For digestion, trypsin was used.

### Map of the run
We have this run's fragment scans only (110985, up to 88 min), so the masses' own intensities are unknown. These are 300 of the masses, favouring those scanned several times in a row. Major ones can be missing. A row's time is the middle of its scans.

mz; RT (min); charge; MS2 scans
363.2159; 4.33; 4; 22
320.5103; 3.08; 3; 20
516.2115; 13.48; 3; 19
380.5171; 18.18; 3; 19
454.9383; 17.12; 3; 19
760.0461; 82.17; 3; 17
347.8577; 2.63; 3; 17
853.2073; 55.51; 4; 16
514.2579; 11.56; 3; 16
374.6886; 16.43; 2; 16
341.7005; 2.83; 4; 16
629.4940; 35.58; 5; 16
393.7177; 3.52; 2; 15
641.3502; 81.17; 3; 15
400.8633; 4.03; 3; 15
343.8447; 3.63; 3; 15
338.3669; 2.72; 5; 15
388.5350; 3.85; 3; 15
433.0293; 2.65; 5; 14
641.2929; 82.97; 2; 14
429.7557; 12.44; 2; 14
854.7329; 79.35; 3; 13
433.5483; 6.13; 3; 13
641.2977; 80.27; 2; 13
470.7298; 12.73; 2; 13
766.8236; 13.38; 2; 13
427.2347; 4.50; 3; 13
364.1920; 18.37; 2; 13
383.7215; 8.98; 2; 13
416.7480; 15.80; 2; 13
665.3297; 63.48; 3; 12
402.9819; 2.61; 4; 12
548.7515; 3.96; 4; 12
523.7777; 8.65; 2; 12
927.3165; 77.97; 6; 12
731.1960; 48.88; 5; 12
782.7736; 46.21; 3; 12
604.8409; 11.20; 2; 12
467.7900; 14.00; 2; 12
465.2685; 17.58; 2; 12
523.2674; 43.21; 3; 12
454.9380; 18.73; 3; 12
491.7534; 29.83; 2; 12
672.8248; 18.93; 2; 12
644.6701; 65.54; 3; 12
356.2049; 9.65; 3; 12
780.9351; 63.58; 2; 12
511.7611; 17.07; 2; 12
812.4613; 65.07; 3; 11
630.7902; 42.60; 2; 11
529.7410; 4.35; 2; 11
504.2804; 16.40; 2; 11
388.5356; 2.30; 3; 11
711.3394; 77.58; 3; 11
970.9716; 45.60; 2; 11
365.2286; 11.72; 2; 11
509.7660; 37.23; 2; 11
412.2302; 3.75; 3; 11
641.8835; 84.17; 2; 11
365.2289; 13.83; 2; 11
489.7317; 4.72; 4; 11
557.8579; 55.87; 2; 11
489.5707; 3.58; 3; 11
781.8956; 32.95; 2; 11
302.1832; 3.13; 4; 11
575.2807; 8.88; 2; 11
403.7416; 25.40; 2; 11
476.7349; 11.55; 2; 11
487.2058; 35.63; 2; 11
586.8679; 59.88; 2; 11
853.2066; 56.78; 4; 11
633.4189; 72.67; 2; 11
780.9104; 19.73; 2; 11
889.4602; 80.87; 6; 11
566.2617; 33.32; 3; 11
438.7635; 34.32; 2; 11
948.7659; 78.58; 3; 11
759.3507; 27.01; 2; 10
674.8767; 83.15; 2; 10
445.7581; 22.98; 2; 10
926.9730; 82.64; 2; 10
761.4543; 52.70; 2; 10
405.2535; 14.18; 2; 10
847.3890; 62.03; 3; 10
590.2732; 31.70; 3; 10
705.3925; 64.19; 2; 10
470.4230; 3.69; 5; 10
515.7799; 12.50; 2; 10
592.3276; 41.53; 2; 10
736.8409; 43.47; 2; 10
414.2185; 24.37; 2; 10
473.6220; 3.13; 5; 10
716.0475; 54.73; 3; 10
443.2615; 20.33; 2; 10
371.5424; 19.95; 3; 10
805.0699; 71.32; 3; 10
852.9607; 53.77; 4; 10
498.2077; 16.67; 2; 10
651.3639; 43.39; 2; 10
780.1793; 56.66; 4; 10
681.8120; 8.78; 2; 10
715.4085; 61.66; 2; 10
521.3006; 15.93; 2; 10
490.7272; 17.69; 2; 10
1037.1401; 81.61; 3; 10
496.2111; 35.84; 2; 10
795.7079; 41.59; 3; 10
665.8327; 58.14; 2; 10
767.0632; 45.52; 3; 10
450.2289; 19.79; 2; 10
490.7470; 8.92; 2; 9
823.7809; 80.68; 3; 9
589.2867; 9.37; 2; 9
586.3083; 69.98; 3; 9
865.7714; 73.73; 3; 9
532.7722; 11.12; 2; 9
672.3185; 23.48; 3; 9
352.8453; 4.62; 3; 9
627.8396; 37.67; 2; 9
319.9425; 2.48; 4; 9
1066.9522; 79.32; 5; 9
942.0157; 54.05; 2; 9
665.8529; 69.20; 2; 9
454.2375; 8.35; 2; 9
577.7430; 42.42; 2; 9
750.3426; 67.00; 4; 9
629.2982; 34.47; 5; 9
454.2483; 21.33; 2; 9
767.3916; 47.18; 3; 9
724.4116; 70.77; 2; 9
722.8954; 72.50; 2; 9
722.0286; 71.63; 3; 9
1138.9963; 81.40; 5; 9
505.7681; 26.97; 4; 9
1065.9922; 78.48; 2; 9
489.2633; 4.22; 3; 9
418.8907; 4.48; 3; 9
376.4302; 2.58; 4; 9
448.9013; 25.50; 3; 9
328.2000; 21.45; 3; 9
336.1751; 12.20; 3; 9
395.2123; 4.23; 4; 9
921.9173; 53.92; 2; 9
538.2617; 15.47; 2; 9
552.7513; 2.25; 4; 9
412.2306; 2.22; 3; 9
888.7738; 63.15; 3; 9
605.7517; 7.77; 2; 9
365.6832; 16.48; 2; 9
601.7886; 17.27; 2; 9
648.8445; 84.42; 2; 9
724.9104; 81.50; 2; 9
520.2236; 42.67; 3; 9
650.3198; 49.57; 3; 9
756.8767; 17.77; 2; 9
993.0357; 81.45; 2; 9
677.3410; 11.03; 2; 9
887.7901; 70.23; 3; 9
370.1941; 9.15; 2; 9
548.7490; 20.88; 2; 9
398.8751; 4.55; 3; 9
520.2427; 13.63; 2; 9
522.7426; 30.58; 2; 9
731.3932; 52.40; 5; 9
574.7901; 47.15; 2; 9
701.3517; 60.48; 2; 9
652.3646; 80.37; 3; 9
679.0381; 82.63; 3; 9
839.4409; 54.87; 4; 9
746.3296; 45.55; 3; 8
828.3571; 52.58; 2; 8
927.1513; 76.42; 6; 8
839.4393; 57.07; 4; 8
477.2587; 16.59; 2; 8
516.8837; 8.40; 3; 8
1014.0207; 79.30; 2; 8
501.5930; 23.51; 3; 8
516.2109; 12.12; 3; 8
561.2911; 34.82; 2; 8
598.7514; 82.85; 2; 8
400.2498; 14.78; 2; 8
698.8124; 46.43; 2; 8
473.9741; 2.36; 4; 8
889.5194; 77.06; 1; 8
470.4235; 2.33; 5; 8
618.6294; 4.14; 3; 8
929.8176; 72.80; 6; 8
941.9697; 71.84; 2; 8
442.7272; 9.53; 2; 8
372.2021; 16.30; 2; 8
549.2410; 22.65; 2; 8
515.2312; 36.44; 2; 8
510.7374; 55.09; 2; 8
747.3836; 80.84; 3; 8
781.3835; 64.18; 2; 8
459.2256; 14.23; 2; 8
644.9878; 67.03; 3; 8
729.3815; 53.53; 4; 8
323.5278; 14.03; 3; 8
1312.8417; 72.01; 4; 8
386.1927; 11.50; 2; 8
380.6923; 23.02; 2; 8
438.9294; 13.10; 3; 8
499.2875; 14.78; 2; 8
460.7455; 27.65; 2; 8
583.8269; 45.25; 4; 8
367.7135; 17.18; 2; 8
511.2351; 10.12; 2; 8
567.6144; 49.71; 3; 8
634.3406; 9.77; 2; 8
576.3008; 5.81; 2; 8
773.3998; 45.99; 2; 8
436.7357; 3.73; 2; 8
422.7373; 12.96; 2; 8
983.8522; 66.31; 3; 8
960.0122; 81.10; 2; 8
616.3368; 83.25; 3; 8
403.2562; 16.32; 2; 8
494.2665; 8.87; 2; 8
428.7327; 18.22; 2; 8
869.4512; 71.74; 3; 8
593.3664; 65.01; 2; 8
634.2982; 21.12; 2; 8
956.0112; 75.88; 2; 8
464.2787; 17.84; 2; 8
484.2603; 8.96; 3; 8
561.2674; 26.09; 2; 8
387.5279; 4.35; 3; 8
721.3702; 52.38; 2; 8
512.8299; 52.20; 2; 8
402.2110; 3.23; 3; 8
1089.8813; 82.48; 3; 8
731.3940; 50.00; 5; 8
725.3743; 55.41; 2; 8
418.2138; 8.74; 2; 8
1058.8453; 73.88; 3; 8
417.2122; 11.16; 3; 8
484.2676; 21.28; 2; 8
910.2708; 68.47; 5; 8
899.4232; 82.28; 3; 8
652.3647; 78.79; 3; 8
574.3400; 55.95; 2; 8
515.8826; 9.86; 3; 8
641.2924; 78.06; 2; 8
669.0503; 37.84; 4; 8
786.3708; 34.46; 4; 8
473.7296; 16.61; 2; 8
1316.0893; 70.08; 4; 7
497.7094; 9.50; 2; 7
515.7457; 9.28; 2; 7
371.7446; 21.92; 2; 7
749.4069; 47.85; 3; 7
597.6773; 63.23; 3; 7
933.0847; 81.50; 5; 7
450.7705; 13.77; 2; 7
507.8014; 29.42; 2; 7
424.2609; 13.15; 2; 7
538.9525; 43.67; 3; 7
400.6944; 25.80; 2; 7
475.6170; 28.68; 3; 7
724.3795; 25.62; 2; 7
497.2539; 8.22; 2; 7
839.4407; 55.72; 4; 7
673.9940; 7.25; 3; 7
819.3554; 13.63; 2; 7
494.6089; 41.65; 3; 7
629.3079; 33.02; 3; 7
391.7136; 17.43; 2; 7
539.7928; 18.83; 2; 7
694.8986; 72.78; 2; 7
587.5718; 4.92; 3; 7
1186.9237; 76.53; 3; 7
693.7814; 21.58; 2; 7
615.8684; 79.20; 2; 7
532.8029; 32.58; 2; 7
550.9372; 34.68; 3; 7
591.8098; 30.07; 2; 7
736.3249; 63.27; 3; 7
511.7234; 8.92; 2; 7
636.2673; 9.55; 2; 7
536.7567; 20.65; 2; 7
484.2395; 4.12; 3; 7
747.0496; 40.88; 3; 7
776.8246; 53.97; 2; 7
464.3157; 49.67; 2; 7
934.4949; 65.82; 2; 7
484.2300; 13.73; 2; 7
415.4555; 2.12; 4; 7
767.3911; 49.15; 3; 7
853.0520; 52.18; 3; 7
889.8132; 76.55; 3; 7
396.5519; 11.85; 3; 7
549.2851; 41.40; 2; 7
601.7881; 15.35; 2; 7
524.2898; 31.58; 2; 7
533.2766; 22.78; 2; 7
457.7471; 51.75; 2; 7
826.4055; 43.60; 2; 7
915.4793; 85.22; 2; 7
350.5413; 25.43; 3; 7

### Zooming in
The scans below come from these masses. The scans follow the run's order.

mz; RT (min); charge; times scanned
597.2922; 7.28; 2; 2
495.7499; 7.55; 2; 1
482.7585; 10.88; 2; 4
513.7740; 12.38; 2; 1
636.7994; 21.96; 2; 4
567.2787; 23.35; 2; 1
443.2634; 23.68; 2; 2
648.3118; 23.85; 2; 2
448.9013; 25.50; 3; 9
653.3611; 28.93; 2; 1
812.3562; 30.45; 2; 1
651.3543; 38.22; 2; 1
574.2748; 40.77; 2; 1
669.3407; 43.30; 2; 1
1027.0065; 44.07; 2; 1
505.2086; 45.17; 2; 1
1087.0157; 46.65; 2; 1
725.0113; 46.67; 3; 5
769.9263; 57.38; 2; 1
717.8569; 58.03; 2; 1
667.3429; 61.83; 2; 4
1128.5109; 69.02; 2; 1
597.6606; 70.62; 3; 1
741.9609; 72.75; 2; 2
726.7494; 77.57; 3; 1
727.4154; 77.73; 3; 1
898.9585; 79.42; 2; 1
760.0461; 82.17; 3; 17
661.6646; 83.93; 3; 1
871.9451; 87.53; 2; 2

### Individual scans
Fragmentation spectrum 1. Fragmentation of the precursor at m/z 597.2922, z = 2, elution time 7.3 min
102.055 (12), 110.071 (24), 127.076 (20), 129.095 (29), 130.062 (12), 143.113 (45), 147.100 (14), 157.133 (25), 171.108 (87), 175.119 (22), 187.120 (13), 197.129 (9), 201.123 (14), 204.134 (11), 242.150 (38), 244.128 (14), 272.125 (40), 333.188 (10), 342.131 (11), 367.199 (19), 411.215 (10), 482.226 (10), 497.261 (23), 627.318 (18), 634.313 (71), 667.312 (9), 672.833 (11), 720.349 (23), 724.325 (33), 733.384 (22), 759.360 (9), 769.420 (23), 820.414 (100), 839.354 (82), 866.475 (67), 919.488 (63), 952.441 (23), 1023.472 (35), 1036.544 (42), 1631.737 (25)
Interpreted peaks: {"204.134": "y2", "242.150": "b3", "367.199": "y3", "482.226": "y4", "667.312": "y6", "724.325": "y7", "839.354": "y8", "952.441": "y9", "1023.472": "y10"}
Match: VAAIDGNADYGK
Chance of being right: 0.99
Competing matches: none

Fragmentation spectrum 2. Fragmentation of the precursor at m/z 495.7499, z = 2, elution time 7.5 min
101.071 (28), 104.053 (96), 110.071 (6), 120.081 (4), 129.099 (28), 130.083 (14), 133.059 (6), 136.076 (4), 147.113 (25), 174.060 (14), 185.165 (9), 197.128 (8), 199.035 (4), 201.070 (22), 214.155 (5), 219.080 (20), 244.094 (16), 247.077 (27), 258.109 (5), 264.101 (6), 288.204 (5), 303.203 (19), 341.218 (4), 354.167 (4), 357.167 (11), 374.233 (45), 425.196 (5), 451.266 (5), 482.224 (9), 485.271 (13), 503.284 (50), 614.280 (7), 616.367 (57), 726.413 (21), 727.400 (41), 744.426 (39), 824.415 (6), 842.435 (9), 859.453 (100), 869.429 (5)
Interpreted peaks: {"101.071": "imm. Q", "104.053": "imm. M", "147.113": "y1", "219.080": "a2", "244.094": "internal DQ", "247.077": "b2", "258.109": "internal EAG", "303.203": "y3", "485.271": "y5-H2O", "503.284": "y5", "616.367": "y6", "726.413": "y7-H2O", "727.400": "y7-NH3", "744.426": "y7", "859.453": "y8"}
Match: MDQIEAGVK
Chance of being right: 0.99
Competing matches: none

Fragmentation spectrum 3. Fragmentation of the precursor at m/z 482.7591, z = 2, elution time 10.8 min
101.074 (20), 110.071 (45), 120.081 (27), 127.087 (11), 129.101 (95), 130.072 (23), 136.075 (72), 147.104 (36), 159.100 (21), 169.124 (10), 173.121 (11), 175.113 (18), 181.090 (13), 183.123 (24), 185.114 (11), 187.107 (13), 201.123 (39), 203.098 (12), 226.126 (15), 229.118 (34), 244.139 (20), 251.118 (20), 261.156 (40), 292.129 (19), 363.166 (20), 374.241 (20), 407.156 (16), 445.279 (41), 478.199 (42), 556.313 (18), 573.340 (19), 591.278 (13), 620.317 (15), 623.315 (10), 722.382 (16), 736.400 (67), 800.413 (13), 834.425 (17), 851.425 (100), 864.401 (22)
Interpreted peaks: {"136.075": "imm. Y", "201.123": "a2", "229.118": "b2", "261.156": "y2", "292.129": "internal YQ", "363.166": "internal YQA", "374.241": "y3", "407.156": "internal DYQ", "445.279": "y4", "556.313": "y5-NH3", "573.340": "y5", "591.278": "b5", "736.400": "y6", "851.425": "y7"}
Match: IDYQALNK
Chance of being right: 0.99
Competing matches: none

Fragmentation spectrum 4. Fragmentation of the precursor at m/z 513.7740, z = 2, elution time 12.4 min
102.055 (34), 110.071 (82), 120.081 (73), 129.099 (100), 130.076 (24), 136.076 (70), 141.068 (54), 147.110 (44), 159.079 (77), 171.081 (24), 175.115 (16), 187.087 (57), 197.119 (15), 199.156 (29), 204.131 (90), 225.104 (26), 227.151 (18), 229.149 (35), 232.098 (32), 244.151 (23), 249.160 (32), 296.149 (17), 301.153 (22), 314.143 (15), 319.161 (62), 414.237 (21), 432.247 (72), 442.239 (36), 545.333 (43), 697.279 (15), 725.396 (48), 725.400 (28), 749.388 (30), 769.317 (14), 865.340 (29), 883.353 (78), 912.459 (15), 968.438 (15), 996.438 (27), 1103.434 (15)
Interpreted peaks: {"120.081": "imm. F", "136.076": "imm. Y", "249.160": "a2", "749.388": "y6", "912.459": "y7"}
Match: LYNQFVNK selected as M+1
Chance of being right: 0.55
Competing matches: none

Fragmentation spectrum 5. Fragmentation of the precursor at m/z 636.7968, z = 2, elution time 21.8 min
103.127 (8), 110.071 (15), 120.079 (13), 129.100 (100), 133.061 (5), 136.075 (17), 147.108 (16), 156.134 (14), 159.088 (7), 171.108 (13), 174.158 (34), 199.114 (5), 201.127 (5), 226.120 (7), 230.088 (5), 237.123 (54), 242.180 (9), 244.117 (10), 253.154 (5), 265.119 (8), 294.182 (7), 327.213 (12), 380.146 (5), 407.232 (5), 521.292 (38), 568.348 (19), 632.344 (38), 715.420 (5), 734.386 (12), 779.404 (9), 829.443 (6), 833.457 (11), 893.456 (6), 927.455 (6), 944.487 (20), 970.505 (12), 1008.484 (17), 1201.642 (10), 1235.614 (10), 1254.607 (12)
Interpreted peaks: {"120.079": "imm. F", "136.075": "imm. Y", "237.123": "a2", "265.119": "b2", "380.146": "b3", "407.232": "y3", "568.348": "y5-CH4SO", "632.344": "y5", "893.456": "y7", "944.487": "y8-CH4SO", "1008.484": "y8"}
Match: TYDNFPQM[Oxidation]LK
Chance of being right: 0.90
Competing matches: none

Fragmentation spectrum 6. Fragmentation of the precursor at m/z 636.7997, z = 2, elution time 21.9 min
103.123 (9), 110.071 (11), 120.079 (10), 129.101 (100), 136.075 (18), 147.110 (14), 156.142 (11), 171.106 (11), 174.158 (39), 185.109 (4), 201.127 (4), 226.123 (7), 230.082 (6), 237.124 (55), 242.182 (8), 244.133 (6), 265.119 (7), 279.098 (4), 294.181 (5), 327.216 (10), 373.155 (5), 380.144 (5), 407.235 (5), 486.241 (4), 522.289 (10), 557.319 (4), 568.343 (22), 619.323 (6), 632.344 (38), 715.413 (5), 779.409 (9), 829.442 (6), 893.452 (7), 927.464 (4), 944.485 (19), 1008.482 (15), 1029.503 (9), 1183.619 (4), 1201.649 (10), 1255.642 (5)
The same precursor as scan 5 and at about the same time. The peaks in common include that scan's b2, b3, y3, y5, y7 and y8.
Interpreted peaks: {"120.079": "imm. F", "129.101": "y1-H2O", "136.075": "imm. Y", "237.124": "a2", "265.119": "b2", "373.155": "internal PQM[Oxidation]", "380.144": "b3", "407.235": "y3", "486.241": "internal PQM[Oxidation]L", "568.343": "y5-CH4SO", "632.344": "y5", "715.413": "y6-CH4SO", "779.409": "y6", "893.452": "y7", "944.485": "y8-CH4SO", "1008.482": "y8"}
Match: TYDNFPQM[Oxidation]LK
Chance of being right: 0.99
Competing matches: none

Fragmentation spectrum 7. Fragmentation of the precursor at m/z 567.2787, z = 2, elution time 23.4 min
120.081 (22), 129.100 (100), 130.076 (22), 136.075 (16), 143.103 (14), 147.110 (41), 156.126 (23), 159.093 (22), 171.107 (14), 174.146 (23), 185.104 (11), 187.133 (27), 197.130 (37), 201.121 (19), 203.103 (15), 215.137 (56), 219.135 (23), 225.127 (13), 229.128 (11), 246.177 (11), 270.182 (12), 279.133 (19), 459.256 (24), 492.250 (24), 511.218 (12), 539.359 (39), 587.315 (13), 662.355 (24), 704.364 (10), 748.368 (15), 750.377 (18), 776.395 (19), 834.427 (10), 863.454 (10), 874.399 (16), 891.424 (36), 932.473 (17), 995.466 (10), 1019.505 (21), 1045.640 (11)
Interpreted peaks: {"215.137": "a2", "225.127": "b2-H2O", "246.177": "y2", "492.250": "y4", "511.218": "b5-H2O", "587.315": "y5-H2O", "662.355": "y6", "776.395": "y7", "874.399": "y8-NH3", "891.424": "y8"}
Match: ELDNGIDMVK
Chance of being right: 0.99
Competing matches: none

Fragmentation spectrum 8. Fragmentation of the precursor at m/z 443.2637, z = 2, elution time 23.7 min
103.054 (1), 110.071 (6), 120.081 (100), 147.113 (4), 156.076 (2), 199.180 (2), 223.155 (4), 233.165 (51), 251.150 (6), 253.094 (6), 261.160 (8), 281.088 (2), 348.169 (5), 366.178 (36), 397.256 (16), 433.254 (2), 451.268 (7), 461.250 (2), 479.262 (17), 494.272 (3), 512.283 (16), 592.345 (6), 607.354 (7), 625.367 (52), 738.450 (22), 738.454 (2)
Interpreted peaks: {"110.071": "imm. H", "120.081": "imm. F", "147.113": "y1", "223.155": "internal HL-CO", "233.165": "a2", "251.150": "internal HL", "253.094": "internal DH", "261.160": "b2", "366.178": "internal LDH", "397.256": "y3", "479.262": "internal LLDH", "494.272": "y4-H2O", "512.283": "y4", "607.354": "y5-H2O", "625.367": "y5", "738.450": "y6"}
Match: FLLDHLK
Chance of being right: 0.75
Competing matches: FLIDHIK 0.20

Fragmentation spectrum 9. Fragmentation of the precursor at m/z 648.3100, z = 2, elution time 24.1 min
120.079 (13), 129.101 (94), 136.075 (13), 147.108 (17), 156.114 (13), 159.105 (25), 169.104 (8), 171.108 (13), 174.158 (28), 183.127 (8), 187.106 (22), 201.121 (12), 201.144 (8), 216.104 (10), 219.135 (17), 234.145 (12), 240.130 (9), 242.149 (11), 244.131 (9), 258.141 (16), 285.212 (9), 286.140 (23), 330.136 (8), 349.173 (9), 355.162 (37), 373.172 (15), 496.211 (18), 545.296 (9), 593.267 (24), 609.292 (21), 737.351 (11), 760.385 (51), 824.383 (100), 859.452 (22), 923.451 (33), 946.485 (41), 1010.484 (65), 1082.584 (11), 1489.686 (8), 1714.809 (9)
Interpreted peaks: {"129.101": "y1-H2O", "187.106": "internal SV", "234.145": "y2", "242.149": "internal QL", "286.140": "b3", "349.173": "y3", "355.162": "b4-H2O", "373.172": "b4", "496.211": "y4", "545.296": "y5-CH4SO", "609.292": "y5", "737.351": "y6", "760.385": "y7-CH4SO", "824.383": "y7", "859.452": "y8-CH4SO", "923.451": "y8", "946.485": "y9-CH4SO", "1010.484": "y9"}
Match: DGLSVSQLM[Oxidation]DSK
Chance of being right: 0.99
Competing matches: none

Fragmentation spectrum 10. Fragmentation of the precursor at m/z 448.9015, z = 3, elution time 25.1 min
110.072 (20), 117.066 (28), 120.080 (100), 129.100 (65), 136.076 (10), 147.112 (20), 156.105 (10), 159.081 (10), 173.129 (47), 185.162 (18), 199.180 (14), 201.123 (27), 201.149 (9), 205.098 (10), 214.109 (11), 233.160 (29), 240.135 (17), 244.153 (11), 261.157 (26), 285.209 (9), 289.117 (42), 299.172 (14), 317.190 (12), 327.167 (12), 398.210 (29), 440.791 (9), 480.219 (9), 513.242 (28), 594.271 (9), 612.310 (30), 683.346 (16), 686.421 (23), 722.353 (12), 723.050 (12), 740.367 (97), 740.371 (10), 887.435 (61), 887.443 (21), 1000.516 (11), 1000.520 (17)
Interpreted peaks: {"110.072": "imm. H", "117.066": "a2", "120.080": "imm. F", "129.100": "y1-H2O", "147.112": "y1", "173.129": "internal SI-CO", "201.123": "internal SI", "205.098": "internal FG", "261.157": "y2", "327.167": "b4-H2O", "398.210": "y3", "513.242": "y4", "612.310": "y5", "683.346": "y6", "722.353": "y7-H2O", "740.367": "y7", "887.435": "y8", "1000.520": "y9"}
Match: SGSILFGAVDHNK
Chance of being right: 0.99
Competing matches: none

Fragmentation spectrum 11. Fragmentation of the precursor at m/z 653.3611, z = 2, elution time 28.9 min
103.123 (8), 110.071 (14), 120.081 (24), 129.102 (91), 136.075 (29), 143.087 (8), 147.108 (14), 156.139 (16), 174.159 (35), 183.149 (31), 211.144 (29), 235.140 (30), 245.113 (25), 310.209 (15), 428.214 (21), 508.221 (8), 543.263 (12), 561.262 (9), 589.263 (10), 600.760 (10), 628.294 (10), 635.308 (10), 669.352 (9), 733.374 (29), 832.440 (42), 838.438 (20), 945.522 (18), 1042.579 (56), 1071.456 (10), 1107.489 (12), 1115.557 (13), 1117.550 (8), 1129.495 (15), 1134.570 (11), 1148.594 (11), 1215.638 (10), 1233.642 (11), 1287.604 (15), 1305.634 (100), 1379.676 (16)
Interpreted peaks: {"129.102": "y1-H2O", "136.075": "imm. Y", "235.140": "a2", "733.374": "y6", "832.440": "y7", "945.522": "y8", "1042.579": "y9"}
Match: YVPLVTEEVQK selected as M+1
Chance of being right: 0.90
Competing matches: none

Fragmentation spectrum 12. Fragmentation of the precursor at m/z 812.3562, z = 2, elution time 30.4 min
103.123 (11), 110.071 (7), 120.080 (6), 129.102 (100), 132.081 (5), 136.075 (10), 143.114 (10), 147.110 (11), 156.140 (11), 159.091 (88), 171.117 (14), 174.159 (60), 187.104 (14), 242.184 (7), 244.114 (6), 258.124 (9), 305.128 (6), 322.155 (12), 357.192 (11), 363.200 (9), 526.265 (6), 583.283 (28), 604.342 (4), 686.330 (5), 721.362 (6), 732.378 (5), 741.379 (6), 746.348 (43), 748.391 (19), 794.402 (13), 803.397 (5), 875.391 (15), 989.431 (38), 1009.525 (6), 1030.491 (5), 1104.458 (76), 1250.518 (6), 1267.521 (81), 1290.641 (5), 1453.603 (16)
Interpreted peaks: {"136.075": "imm. Y", "159.091": "imm. W", "258.124": "internal AW", "357.192": "b3", "363.200": "y3", "526.265": "y4", "583.283": "y5", "746.348": "y6", "875.391": "y7", "989.431": "y8", "1104.458": "y9", "1267.521": "y10", "1453.603": "y11"}
Match: VAWYDNEYGYSTR
Chance of being right: 0.99
Competing matches: none

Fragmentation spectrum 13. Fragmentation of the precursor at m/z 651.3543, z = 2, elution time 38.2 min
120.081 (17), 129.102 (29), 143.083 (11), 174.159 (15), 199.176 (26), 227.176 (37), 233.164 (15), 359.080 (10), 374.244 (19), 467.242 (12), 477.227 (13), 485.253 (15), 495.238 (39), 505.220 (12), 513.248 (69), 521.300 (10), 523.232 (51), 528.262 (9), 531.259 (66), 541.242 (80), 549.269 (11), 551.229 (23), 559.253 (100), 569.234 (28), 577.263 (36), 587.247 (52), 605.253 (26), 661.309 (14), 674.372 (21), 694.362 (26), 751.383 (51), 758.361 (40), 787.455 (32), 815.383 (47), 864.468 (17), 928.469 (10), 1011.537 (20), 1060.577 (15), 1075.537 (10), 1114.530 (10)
Interpreted peaks: {"120.081": "imm. F", "227.176": "b2", "374.244": "b3", "661.309": "y6", "694.362": "y7-CH4SO", "751.383": "y8-CH4SO", "758.361": "y7", "815.383": "y8", "864.468": "y9-CH4SO", "928.469": "y9", "1011.537": "y10-CH4SO", "1075.537": "y10"}
Match: IIFIGPPGNAM[Oxidation]R
Chance of being right: 0.90
Competing matches: none

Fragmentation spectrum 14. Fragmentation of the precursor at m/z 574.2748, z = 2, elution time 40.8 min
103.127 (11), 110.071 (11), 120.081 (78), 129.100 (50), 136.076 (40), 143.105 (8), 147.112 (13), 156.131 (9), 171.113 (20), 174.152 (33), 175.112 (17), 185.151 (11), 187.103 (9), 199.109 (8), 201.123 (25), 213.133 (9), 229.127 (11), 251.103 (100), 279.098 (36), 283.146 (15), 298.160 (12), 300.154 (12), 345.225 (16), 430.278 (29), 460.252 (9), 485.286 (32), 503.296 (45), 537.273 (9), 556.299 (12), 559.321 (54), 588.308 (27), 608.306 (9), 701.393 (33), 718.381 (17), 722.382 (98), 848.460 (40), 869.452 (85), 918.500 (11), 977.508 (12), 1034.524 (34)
Interpreted peaks: {"120.081": "imm. F", "136.076": "imm. Y", "251.103": "a2", "279.098": "b2", "430.278": "y4", "559.321": "y5", "722.382": "y6", "869.452": "y7"}
Match: DYFYEAALR
Chance of being right: 0.99
Competing matches: none

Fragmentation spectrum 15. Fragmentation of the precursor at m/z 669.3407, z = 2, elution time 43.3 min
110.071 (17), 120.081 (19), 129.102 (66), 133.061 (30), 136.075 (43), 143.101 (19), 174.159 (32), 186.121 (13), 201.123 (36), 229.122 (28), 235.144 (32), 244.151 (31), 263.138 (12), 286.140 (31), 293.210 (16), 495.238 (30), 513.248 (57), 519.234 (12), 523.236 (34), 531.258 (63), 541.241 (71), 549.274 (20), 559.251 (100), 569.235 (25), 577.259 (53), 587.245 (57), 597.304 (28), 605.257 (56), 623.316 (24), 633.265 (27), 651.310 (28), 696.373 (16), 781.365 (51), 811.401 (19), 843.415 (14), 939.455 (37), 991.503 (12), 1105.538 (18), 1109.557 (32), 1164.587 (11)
Interpreted peaks: {"120.081": "imm. F", "129.102": "y1-H2O", "201.123": "a2", "229.122": "b2", "286.140": "b3", "696.373": "y6", "811.401": "y7", "939.455": "y8", "1109.557": "y10"}
Match: VEGIQDFSFAPK
Chance of being right: 0.90
Competing matches: none

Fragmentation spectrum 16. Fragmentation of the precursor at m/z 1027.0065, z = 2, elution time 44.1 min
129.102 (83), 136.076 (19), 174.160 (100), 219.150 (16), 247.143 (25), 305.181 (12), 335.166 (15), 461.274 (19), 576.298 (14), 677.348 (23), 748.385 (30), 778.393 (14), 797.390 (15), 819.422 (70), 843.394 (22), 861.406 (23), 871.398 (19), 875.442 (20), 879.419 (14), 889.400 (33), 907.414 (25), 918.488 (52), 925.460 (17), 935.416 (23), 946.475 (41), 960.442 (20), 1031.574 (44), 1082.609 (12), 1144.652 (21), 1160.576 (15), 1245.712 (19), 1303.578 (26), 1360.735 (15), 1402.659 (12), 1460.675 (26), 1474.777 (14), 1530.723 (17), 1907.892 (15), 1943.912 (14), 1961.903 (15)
Interpreted peaks: {"129.102": "y1-H2O", "136.076": "imm. Y", "305.181": "y3", "461.274": "y5", "576.298": "y6", "677.348": "y7", "748.385": "y8", "819.422": "y9", "918.488": "y10", "1031.574": "y11", "1144.652": "y12", "1245.712": "y13", "1360.735": "y14", "1460.675": "b15-NH3", "1474.777": "y15"}
Match: AAGYDTNDTLLVAATDGVGTK
Chance of being right: 0.99
Competing matches: none

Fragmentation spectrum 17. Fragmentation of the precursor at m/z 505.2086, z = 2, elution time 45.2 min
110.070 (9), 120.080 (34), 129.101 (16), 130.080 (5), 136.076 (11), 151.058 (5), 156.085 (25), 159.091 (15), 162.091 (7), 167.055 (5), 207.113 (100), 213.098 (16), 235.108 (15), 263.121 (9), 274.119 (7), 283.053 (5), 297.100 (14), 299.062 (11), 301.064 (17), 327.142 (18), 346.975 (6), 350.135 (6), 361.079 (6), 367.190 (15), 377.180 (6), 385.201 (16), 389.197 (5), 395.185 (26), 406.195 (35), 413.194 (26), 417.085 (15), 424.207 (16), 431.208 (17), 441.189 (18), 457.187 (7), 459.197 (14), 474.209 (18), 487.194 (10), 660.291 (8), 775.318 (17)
Interpreted peaks: {"110.070": "imm. H", "120.080": "imm. F", "159.091": "imm. W", "207.113": "a2", "213.098": "y2", "235.108": "b2", "327.142": "y3", "350.135": "b3", "457.187": "y4-NH3", "474.209": "y4", "660.291": "y5", "775.318": "y6"}
Match: SFDWFNGH
Chance of being right: 0.90
Competing matches: none

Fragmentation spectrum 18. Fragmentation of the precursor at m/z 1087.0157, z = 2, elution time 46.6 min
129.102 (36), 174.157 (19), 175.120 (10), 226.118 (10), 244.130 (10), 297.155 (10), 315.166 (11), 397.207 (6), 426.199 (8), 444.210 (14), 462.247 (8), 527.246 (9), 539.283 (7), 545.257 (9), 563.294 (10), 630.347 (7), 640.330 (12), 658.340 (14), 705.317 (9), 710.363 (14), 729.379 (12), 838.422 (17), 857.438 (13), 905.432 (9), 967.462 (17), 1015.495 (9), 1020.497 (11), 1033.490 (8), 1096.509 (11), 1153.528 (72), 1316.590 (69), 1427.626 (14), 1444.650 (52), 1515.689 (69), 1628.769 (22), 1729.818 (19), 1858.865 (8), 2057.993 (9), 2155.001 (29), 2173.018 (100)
Interpreted peaks: {"175.120": "y1", "226.118": "b2-H2O", "244.130": "b2", "297.155": "b3-H2O", "315.166": "b3", "426.199": "b4-H2O", "444.210": "b4", "462.247": "y3", "527.246": "b5-H2O", "545.257": "b5", "563.294": "y4", "630.347": "a6", "640.330": "b6-H2O", "658.340": "b6", "710.363": "y5", "729.379": "b7", "838.422": "y6", "857.438": "b8", "967.462": "y7", "1020.497": "b9", "1096.509": "y8", "1153.528": "y9", "1316.590": "y10", "1427.626": "y11-NH3", "1444.650": "y11", "1515.689": "y12", "1628.769": "y13", "1729.818": "y14", "1858.865": "y15", "2057.993": "y17", "2173.018": "p"}
Match: DKAETLAQYGEEQFTTWR
Chance of being right: 0.99
Competing matches: none

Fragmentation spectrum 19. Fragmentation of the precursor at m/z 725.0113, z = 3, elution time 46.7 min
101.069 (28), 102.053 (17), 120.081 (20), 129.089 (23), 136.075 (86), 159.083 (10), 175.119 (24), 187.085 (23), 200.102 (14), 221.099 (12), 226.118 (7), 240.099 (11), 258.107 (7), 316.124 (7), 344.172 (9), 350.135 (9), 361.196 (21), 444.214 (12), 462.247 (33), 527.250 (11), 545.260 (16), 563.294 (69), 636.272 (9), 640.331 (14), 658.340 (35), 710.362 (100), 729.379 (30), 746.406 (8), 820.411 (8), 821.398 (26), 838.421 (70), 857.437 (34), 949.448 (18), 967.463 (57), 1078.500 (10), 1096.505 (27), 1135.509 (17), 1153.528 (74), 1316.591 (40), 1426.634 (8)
Same neutral mass as scan 18, in a different charge state and at about the same time. Shared peaks include scan 18's y3, y4, y5, y6, y7, y8, y9 and y10.
Interpreted peaks: {"101.069": "imm. Q", "120.081": "imm. F", "136.075": "imm. Y", "175.119": "y1", "200.102": "internal AQ", "226.118": "b2-H2O", "240.099": "internal EQ-H2O", "258.107": "internal EQ", "344.172": "y2-NH3", "350.135": "internal YGE", "361.196": "y2", "444.214": "b4", "462.247": "y3", "527.250": "b5-H2O", "545.260": "b5", "563.294": "y4", "640.331": "b6-H2O", "658.340": "b6", "710.362": "y5", "729.379": "b7", "820.411": "y6-H2O", "821.398": "y6-NH3", "838.421": "y6", "857.437": "b8", "949.448": "y7-H2O", "967.463": "y7", "1078.500": "y8-H2O", "1096.505": "y8", "1135.509": "y9-H2O", "1153.528": "y9", "1316.591": "y10", "1426.634": "y11-H2O"}
Match: DKAETLAQYGEEQFTTWR
Chance of being right: 0.99
Competing matches: none

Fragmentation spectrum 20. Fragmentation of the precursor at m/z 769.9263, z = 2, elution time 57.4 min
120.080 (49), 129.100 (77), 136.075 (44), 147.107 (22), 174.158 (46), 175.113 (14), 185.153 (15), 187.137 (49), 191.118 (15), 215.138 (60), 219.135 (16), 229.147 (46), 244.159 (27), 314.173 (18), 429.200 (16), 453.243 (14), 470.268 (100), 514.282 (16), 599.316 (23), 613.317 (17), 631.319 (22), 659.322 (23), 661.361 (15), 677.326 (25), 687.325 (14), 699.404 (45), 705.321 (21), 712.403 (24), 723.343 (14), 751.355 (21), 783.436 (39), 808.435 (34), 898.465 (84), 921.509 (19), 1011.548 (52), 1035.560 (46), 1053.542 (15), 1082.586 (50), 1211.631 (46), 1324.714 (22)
Interpreted peaks: {"215.138": "b2", "314.173": "internal LEA", "429.200": "internal EAID", "453.243": "y4-NH3", "470.268": "y4", "599.316": "y5", "712.403": "y6", "783.436": "y7", "898.465": "y8", "1011.548": "y9", "1082.586": "y10", "1211.631": "y11", "1324.714": "y12"}
Match: TLLEAIDAIEPPTR
Chance of being right: 0.99
Competing matches: none

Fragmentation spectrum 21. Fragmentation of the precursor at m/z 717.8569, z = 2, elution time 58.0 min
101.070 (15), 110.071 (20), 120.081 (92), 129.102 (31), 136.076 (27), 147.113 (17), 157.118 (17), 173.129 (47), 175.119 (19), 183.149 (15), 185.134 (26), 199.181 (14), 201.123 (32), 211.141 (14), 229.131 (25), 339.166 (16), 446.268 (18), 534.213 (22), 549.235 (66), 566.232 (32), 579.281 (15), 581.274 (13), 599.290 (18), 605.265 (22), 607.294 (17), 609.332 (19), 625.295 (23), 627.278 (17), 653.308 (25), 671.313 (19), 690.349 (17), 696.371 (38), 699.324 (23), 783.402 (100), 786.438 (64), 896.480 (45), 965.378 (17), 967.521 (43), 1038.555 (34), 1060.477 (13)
Interpreted peaks: no ion series assigned
Match: unidentified

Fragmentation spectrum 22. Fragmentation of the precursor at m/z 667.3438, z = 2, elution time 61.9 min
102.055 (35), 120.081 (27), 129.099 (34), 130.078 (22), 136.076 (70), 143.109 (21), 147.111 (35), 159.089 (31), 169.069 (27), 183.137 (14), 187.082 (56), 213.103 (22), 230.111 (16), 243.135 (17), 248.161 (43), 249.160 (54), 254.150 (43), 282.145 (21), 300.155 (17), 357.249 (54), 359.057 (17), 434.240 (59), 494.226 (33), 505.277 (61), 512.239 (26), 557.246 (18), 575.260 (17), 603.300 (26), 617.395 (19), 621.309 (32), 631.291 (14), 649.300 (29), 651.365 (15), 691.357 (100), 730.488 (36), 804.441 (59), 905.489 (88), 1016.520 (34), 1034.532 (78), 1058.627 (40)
Interpreted peaks: {"102.055": "a1", "147.111": "y1", "243.135": "internal IE", "248.161": "y2", "282.145": "b3-H2O", "300.155": "b3", "434.240": "y3", "505.277": "y4", "512.239": "b5-H2O", "691.357": "y5", "804.441": "y6", "905.489": "y7", "1016.520": "y8-H2O", "1034.532": "y8"}
Match: EGIETLWAWTK
Chance of being right: 0.99
Competing matches: none

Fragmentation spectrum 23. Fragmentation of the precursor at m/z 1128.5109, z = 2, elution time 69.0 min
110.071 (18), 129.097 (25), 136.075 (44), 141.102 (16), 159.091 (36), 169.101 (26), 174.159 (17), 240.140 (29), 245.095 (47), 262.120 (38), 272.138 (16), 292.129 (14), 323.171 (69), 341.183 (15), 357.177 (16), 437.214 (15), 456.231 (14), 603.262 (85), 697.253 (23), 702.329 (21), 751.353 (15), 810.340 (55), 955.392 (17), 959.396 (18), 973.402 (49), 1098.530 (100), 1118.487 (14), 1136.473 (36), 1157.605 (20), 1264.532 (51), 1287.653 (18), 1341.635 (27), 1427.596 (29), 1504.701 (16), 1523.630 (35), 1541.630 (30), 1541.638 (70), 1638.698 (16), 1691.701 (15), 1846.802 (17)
Interpreted peaks: {"110.071": "imm. H", "136.075": "imm. Y", "159.091": "imm. W", "262.120": "y2", "341.183": "internal PAAT", "697.253": "b5", "810.340": "b6", "955.392": "b7-H2O", "973.402": "b7", "1136.473": "b8", "1264.532": "b9", "1427.596": "b10", "1523.630": "b11-H2O", "1541.630": "b11", "1638.698": "b12", "1691.701": "b13-H2O"}
Match: EEDWHLYYQYNPAATIWG
Chance of being right: 0.99
Competing matches: none

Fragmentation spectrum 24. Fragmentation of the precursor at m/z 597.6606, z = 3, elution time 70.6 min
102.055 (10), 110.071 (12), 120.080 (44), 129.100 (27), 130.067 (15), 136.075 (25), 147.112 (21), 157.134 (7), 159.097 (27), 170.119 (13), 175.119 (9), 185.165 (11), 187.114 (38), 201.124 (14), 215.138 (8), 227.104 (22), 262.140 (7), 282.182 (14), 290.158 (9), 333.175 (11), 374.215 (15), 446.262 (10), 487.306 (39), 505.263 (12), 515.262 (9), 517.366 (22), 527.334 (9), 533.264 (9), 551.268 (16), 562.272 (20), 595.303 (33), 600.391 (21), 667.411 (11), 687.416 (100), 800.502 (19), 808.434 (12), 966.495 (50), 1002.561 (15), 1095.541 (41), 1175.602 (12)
Interpreted peaks: {"120.080": "imm. F", "175.119": "y1", "282.182": "b3-H2O", "374.215": "y3", "487.306": "y4", "600.391": "y5", "687.416": "y6", "800.502": "y7", "1002.561": "y9"}
Match: VSIVDAGFDSISLLQAR
Chance of being right: 0.90
Competing matches: none

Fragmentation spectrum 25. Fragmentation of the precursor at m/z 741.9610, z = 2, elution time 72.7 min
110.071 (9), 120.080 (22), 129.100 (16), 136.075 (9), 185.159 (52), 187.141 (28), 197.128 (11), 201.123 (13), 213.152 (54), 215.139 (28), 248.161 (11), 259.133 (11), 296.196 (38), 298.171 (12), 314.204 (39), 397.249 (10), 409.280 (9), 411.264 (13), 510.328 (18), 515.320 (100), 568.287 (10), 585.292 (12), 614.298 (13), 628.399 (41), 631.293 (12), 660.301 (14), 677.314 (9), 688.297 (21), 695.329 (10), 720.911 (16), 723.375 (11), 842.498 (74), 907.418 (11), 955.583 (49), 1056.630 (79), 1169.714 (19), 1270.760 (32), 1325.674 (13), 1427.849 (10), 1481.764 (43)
Interpreted peaks: {"197.128": "internal LT-H2O", "215.139": "internal LT", "248.161": "y2", "296.196": "b3-H2O", "314.204": "b3", "409.280": "b4-H2O", "510.328": "b5-H2O", "515.320": "y5", "628.399": "y6", "842.498": "y8", "955.583": "y9", "1056.630": "y10", "1169.714": "y11", "1270.760": "y12"}
Match: VLTLTLVDLPGLTK
Chance of being right: 0.99
Competing matches: none

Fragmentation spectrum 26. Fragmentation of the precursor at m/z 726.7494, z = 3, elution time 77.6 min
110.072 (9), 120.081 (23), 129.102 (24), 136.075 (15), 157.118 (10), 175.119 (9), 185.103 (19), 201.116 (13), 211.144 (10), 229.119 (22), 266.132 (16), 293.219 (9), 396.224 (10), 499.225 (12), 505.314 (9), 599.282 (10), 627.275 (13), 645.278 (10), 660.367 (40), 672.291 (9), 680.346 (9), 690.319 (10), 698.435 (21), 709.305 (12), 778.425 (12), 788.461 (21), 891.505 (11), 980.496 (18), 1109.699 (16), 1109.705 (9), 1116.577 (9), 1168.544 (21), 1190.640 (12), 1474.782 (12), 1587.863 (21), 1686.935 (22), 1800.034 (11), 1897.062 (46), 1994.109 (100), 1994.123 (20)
Interpreted peaks: {"175.119": "y1", "660.367": "y6", "788.461": "y7", "891.505": "y16-H2O^2", "1474.782": "y13", "1587.863": "y14", "1686.935": "y15", "1800.034": "y16", "1897.062": "y17", "1994.123": "y18"}
Match: LAPPLVISEEDLLKGIDSIR
Chance of being right: 0.90
Competing matches: none

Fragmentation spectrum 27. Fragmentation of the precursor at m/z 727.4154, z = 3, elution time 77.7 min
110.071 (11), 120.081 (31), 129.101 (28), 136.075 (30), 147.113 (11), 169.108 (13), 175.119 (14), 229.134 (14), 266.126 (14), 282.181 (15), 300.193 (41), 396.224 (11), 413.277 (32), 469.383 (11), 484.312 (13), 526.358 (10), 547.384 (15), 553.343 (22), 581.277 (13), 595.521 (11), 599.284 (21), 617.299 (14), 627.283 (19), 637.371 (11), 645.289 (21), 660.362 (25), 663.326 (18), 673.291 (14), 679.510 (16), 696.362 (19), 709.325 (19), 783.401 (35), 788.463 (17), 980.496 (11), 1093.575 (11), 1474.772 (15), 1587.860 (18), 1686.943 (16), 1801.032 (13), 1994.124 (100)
Interpreted peaks: {"175.119": "y1", "282.181": "b3", "300.193": "internal VIS", "413.277": "internal LVIS", "660.362": "y6", "788.463": "y7", "1474.772": "y13", "1587.860": "y14", "1686.943": "y15", "1994.124": "y18"}
Match: LAPPLVISEEDLLKGIDSIR selected as M+2
Chance of being right: 0.90
Competing matches: none

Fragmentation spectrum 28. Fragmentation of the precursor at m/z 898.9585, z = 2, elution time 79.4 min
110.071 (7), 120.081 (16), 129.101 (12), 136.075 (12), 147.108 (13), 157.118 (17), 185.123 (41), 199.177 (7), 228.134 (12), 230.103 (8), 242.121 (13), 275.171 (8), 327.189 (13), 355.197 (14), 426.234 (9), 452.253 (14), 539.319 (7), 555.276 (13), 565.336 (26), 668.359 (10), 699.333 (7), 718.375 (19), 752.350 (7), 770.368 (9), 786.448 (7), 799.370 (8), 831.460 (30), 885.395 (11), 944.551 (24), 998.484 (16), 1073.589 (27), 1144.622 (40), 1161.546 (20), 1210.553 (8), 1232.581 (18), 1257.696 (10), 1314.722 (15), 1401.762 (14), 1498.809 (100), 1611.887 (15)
Interpreted peaks: {"129.101": "y1-H2O", "136.075": "imm. Y", "452.253": "b4", "565.336": "b5", "699.333": "y6", "770.368": "y7", "885.395": "y8", "998.484": "y9", "1161.546": "y10", "1232.581": "y11"}
Match: [Gln->pyro-Glu]-QLLNLAYLDATNSSYK
Chance of being right: 0.90
Competing matches: none

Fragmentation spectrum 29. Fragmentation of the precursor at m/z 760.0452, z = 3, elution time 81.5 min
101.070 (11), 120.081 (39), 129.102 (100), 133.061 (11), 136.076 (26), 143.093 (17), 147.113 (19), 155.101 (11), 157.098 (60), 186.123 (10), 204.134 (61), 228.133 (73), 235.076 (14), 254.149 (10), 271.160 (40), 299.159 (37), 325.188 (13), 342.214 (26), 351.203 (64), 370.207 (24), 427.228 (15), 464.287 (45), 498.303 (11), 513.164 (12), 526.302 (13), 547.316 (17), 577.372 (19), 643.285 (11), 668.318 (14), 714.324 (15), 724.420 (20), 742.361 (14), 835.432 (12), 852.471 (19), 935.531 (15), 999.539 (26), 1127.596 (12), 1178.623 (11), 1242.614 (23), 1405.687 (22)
Interpreted peaks: {"101.070": "imm. Q", "120.081": "imm. F", "129.102": "a2", "136.076": "imm. Y", "147.113": "y1", "157.098": "b2", "186.123": "y2-H2O", "204.134": "y2", "228.133": "b3", "235.076": "internal SM[Oxidation]", "342.214": "a5", "351.203": "y3", "370.207": "b5", "427.228": "b6", "464.287": "y4", "498.303": "a7", "513.164": "internal SM[Oxidation]YD", "526.302": "b7", "577.372": "y5", "724.420": "y6", "835.432": "y7-NH3", "852.471": "y7", "935.531": "y8-CH4SO", "999.539": "y8", "1127.596": "y9", "1178.623": "y10-CH4SO", "1242.614": "y10", "1405.687": "y11"}
Match: GVAAAGVISM[Oxidation]YDQFQM[Oxidation]ILFGK
Chance of being right: 0.99
Competing matches: none

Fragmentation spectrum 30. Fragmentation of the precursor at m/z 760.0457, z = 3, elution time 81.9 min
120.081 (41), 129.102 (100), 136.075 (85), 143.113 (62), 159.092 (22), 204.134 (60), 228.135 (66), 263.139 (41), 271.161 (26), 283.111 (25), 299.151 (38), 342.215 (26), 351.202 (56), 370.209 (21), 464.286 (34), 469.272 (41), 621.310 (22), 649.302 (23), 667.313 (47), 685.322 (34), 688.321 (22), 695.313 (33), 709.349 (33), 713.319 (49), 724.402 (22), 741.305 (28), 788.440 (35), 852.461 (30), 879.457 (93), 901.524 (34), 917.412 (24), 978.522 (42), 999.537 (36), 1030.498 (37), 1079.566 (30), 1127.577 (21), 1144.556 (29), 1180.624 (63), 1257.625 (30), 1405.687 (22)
Same precursor as scan 29 and at about the same time. Recurring here: that scan's y2, y3, y4, y6, y7, y8, y9 and y11.
Interpreted peaks: {"120.081": "imm. F", "129.102": "a2", "136.075": "imm. Y", "204.134": "y2", "228.135": "b3", "342.215": "a5", "351.202": "y3", "370.209": "b5", "464.286": "y4", "724.402": "y6", "852.461": "y7", "999.537": "y8", "1127.577": "y9", "1405.687": "y11"}
Match: GVAAAGVISM[Oxidation]YDQFQM[Oxidation]ILFGK
Chance of being right: 0.99
Competing matches: none

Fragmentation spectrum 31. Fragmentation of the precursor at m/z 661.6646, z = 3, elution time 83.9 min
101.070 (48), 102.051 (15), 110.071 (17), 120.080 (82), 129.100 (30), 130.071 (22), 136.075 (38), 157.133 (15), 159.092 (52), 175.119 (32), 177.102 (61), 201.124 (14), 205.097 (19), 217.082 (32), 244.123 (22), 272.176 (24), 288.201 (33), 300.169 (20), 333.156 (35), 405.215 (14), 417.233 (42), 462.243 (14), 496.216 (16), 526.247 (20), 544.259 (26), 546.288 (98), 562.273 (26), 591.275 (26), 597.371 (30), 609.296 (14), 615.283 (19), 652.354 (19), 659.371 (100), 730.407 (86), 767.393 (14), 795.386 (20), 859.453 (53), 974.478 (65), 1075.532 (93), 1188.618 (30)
Interpreted peaks: {"101.070": "imm. Q", "120.080": "imm. F", "136.075": "imm. Y", "159.092": "imm. W", "175.119": "y1", "177.102": "a2", "205.097": "b2", "217.082": "internal TD", "272.176": "internal LW-CO", "288.201": "y2", "300.169": "internal LW", "333.156": "b3", "405.215": "internal QYL", "496.216": "b4", "546.288": "y4", "609.296": "b5", "659.371": "y5", "730.407": "y6", "795.386": "b6", "859.453": "y7", "974.478": "y8", "1075.532": "y9", "1188.618": "y10"}
Match: GFQYLWLTDEALEELR
Chance of being right: 0.99
Competing matches: none

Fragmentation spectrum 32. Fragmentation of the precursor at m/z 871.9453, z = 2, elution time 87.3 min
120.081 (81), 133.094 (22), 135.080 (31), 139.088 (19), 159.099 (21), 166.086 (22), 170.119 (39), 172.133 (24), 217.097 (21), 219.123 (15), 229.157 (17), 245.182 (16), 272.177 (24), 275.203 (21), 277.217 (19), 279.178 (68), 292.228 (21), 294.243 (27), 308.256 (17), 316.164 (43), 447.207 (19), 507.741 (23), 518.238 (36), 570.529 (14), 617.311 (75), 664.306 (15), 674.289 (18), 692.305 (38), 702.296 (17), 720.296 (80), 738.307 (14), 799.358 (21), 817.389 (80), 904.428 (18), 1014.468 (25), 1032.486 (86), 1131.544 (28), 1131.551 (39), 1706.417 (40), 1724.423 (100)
Interpreted peaks: {"120.081": "imm. F", "166.086": "y1", "316.164": "b2", "447.207": "b3", "518.238": "b4", "617.311": "b5", "817.389": "b7", "904.428": "b8", "1014.468": "b9-H2O", "1032.486": "b9", "1131.551": "b10"}
Match: W[Oxidation]IMAVAESQVFSVLF
Chance of being right: 0.65
Competing matches: WIM[Oxidation]AVAESQVFSVLF 0.35

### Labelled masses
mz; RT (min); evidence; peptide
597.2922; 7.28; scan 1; VAAIDGNADYGK
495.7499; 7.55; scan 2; MDQIEAGVK
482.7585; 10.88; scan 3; IDYQALNK
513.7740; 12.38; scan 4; LYNQFVNK selected as M+1 (uncertain)
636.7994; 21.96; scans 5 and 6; TYDNFPQM[Oxidation]LK
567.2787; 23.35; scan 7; ELDNGIDMVK
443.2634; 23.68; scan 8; FLLDHLK (I or L uncertain)
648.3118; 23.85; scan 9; DGLSVSQLM[Oxidation]DSK
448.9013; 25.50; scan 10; SGSILFGAVDHNK
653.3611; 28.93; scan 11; YVPLVTEEVQK selected as M+1
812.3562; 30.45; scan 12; VAWYDNEYGYSTR
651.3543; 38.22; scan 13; IIFIGPPGNAM[Oxidation]R
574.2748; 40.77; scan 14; DYFYEAALR
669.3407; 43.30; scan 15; VEGIQDFSFAPK
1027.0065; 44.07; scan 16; AAGYDTNDTLLVAATDGVGTK
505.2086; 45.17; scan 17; SFDWFNGH
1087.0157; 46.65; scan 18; DKAETLAQYGEEQFTTWR
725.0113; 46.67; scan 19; DKAETLAQYGEEQFTTWR
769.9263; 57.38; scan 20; TLLEAIDAIEPPTR
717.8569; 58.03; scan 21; no label
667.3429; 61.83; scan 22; EGIETLWAWTK
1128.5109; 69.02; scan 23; EEDWHLYYQYNPAATIWG
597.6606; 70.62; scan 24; VSIVDAGFDSISLLQAR
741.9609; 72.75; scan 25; VLTLTLVDLPGLTK
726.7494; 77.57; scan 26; LAPPLVISEEDLLKGIDSIR
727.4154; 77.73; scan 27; LAPPLVISEEDLLKGIDSIR selected as M+2
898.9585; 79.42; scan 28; [Gln->pyro-Glu]-QLLNLAYLDATNSSYK
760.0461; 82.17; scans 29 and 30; GVAAAGVISM[Oxidation]YDQFQM[Oxidation]ILFGK
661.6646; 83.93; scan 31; GFQYLWLTDEALEELR
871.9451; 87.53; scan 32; W[Oxidation]IMAVAESQVFSVLF (site uncertain)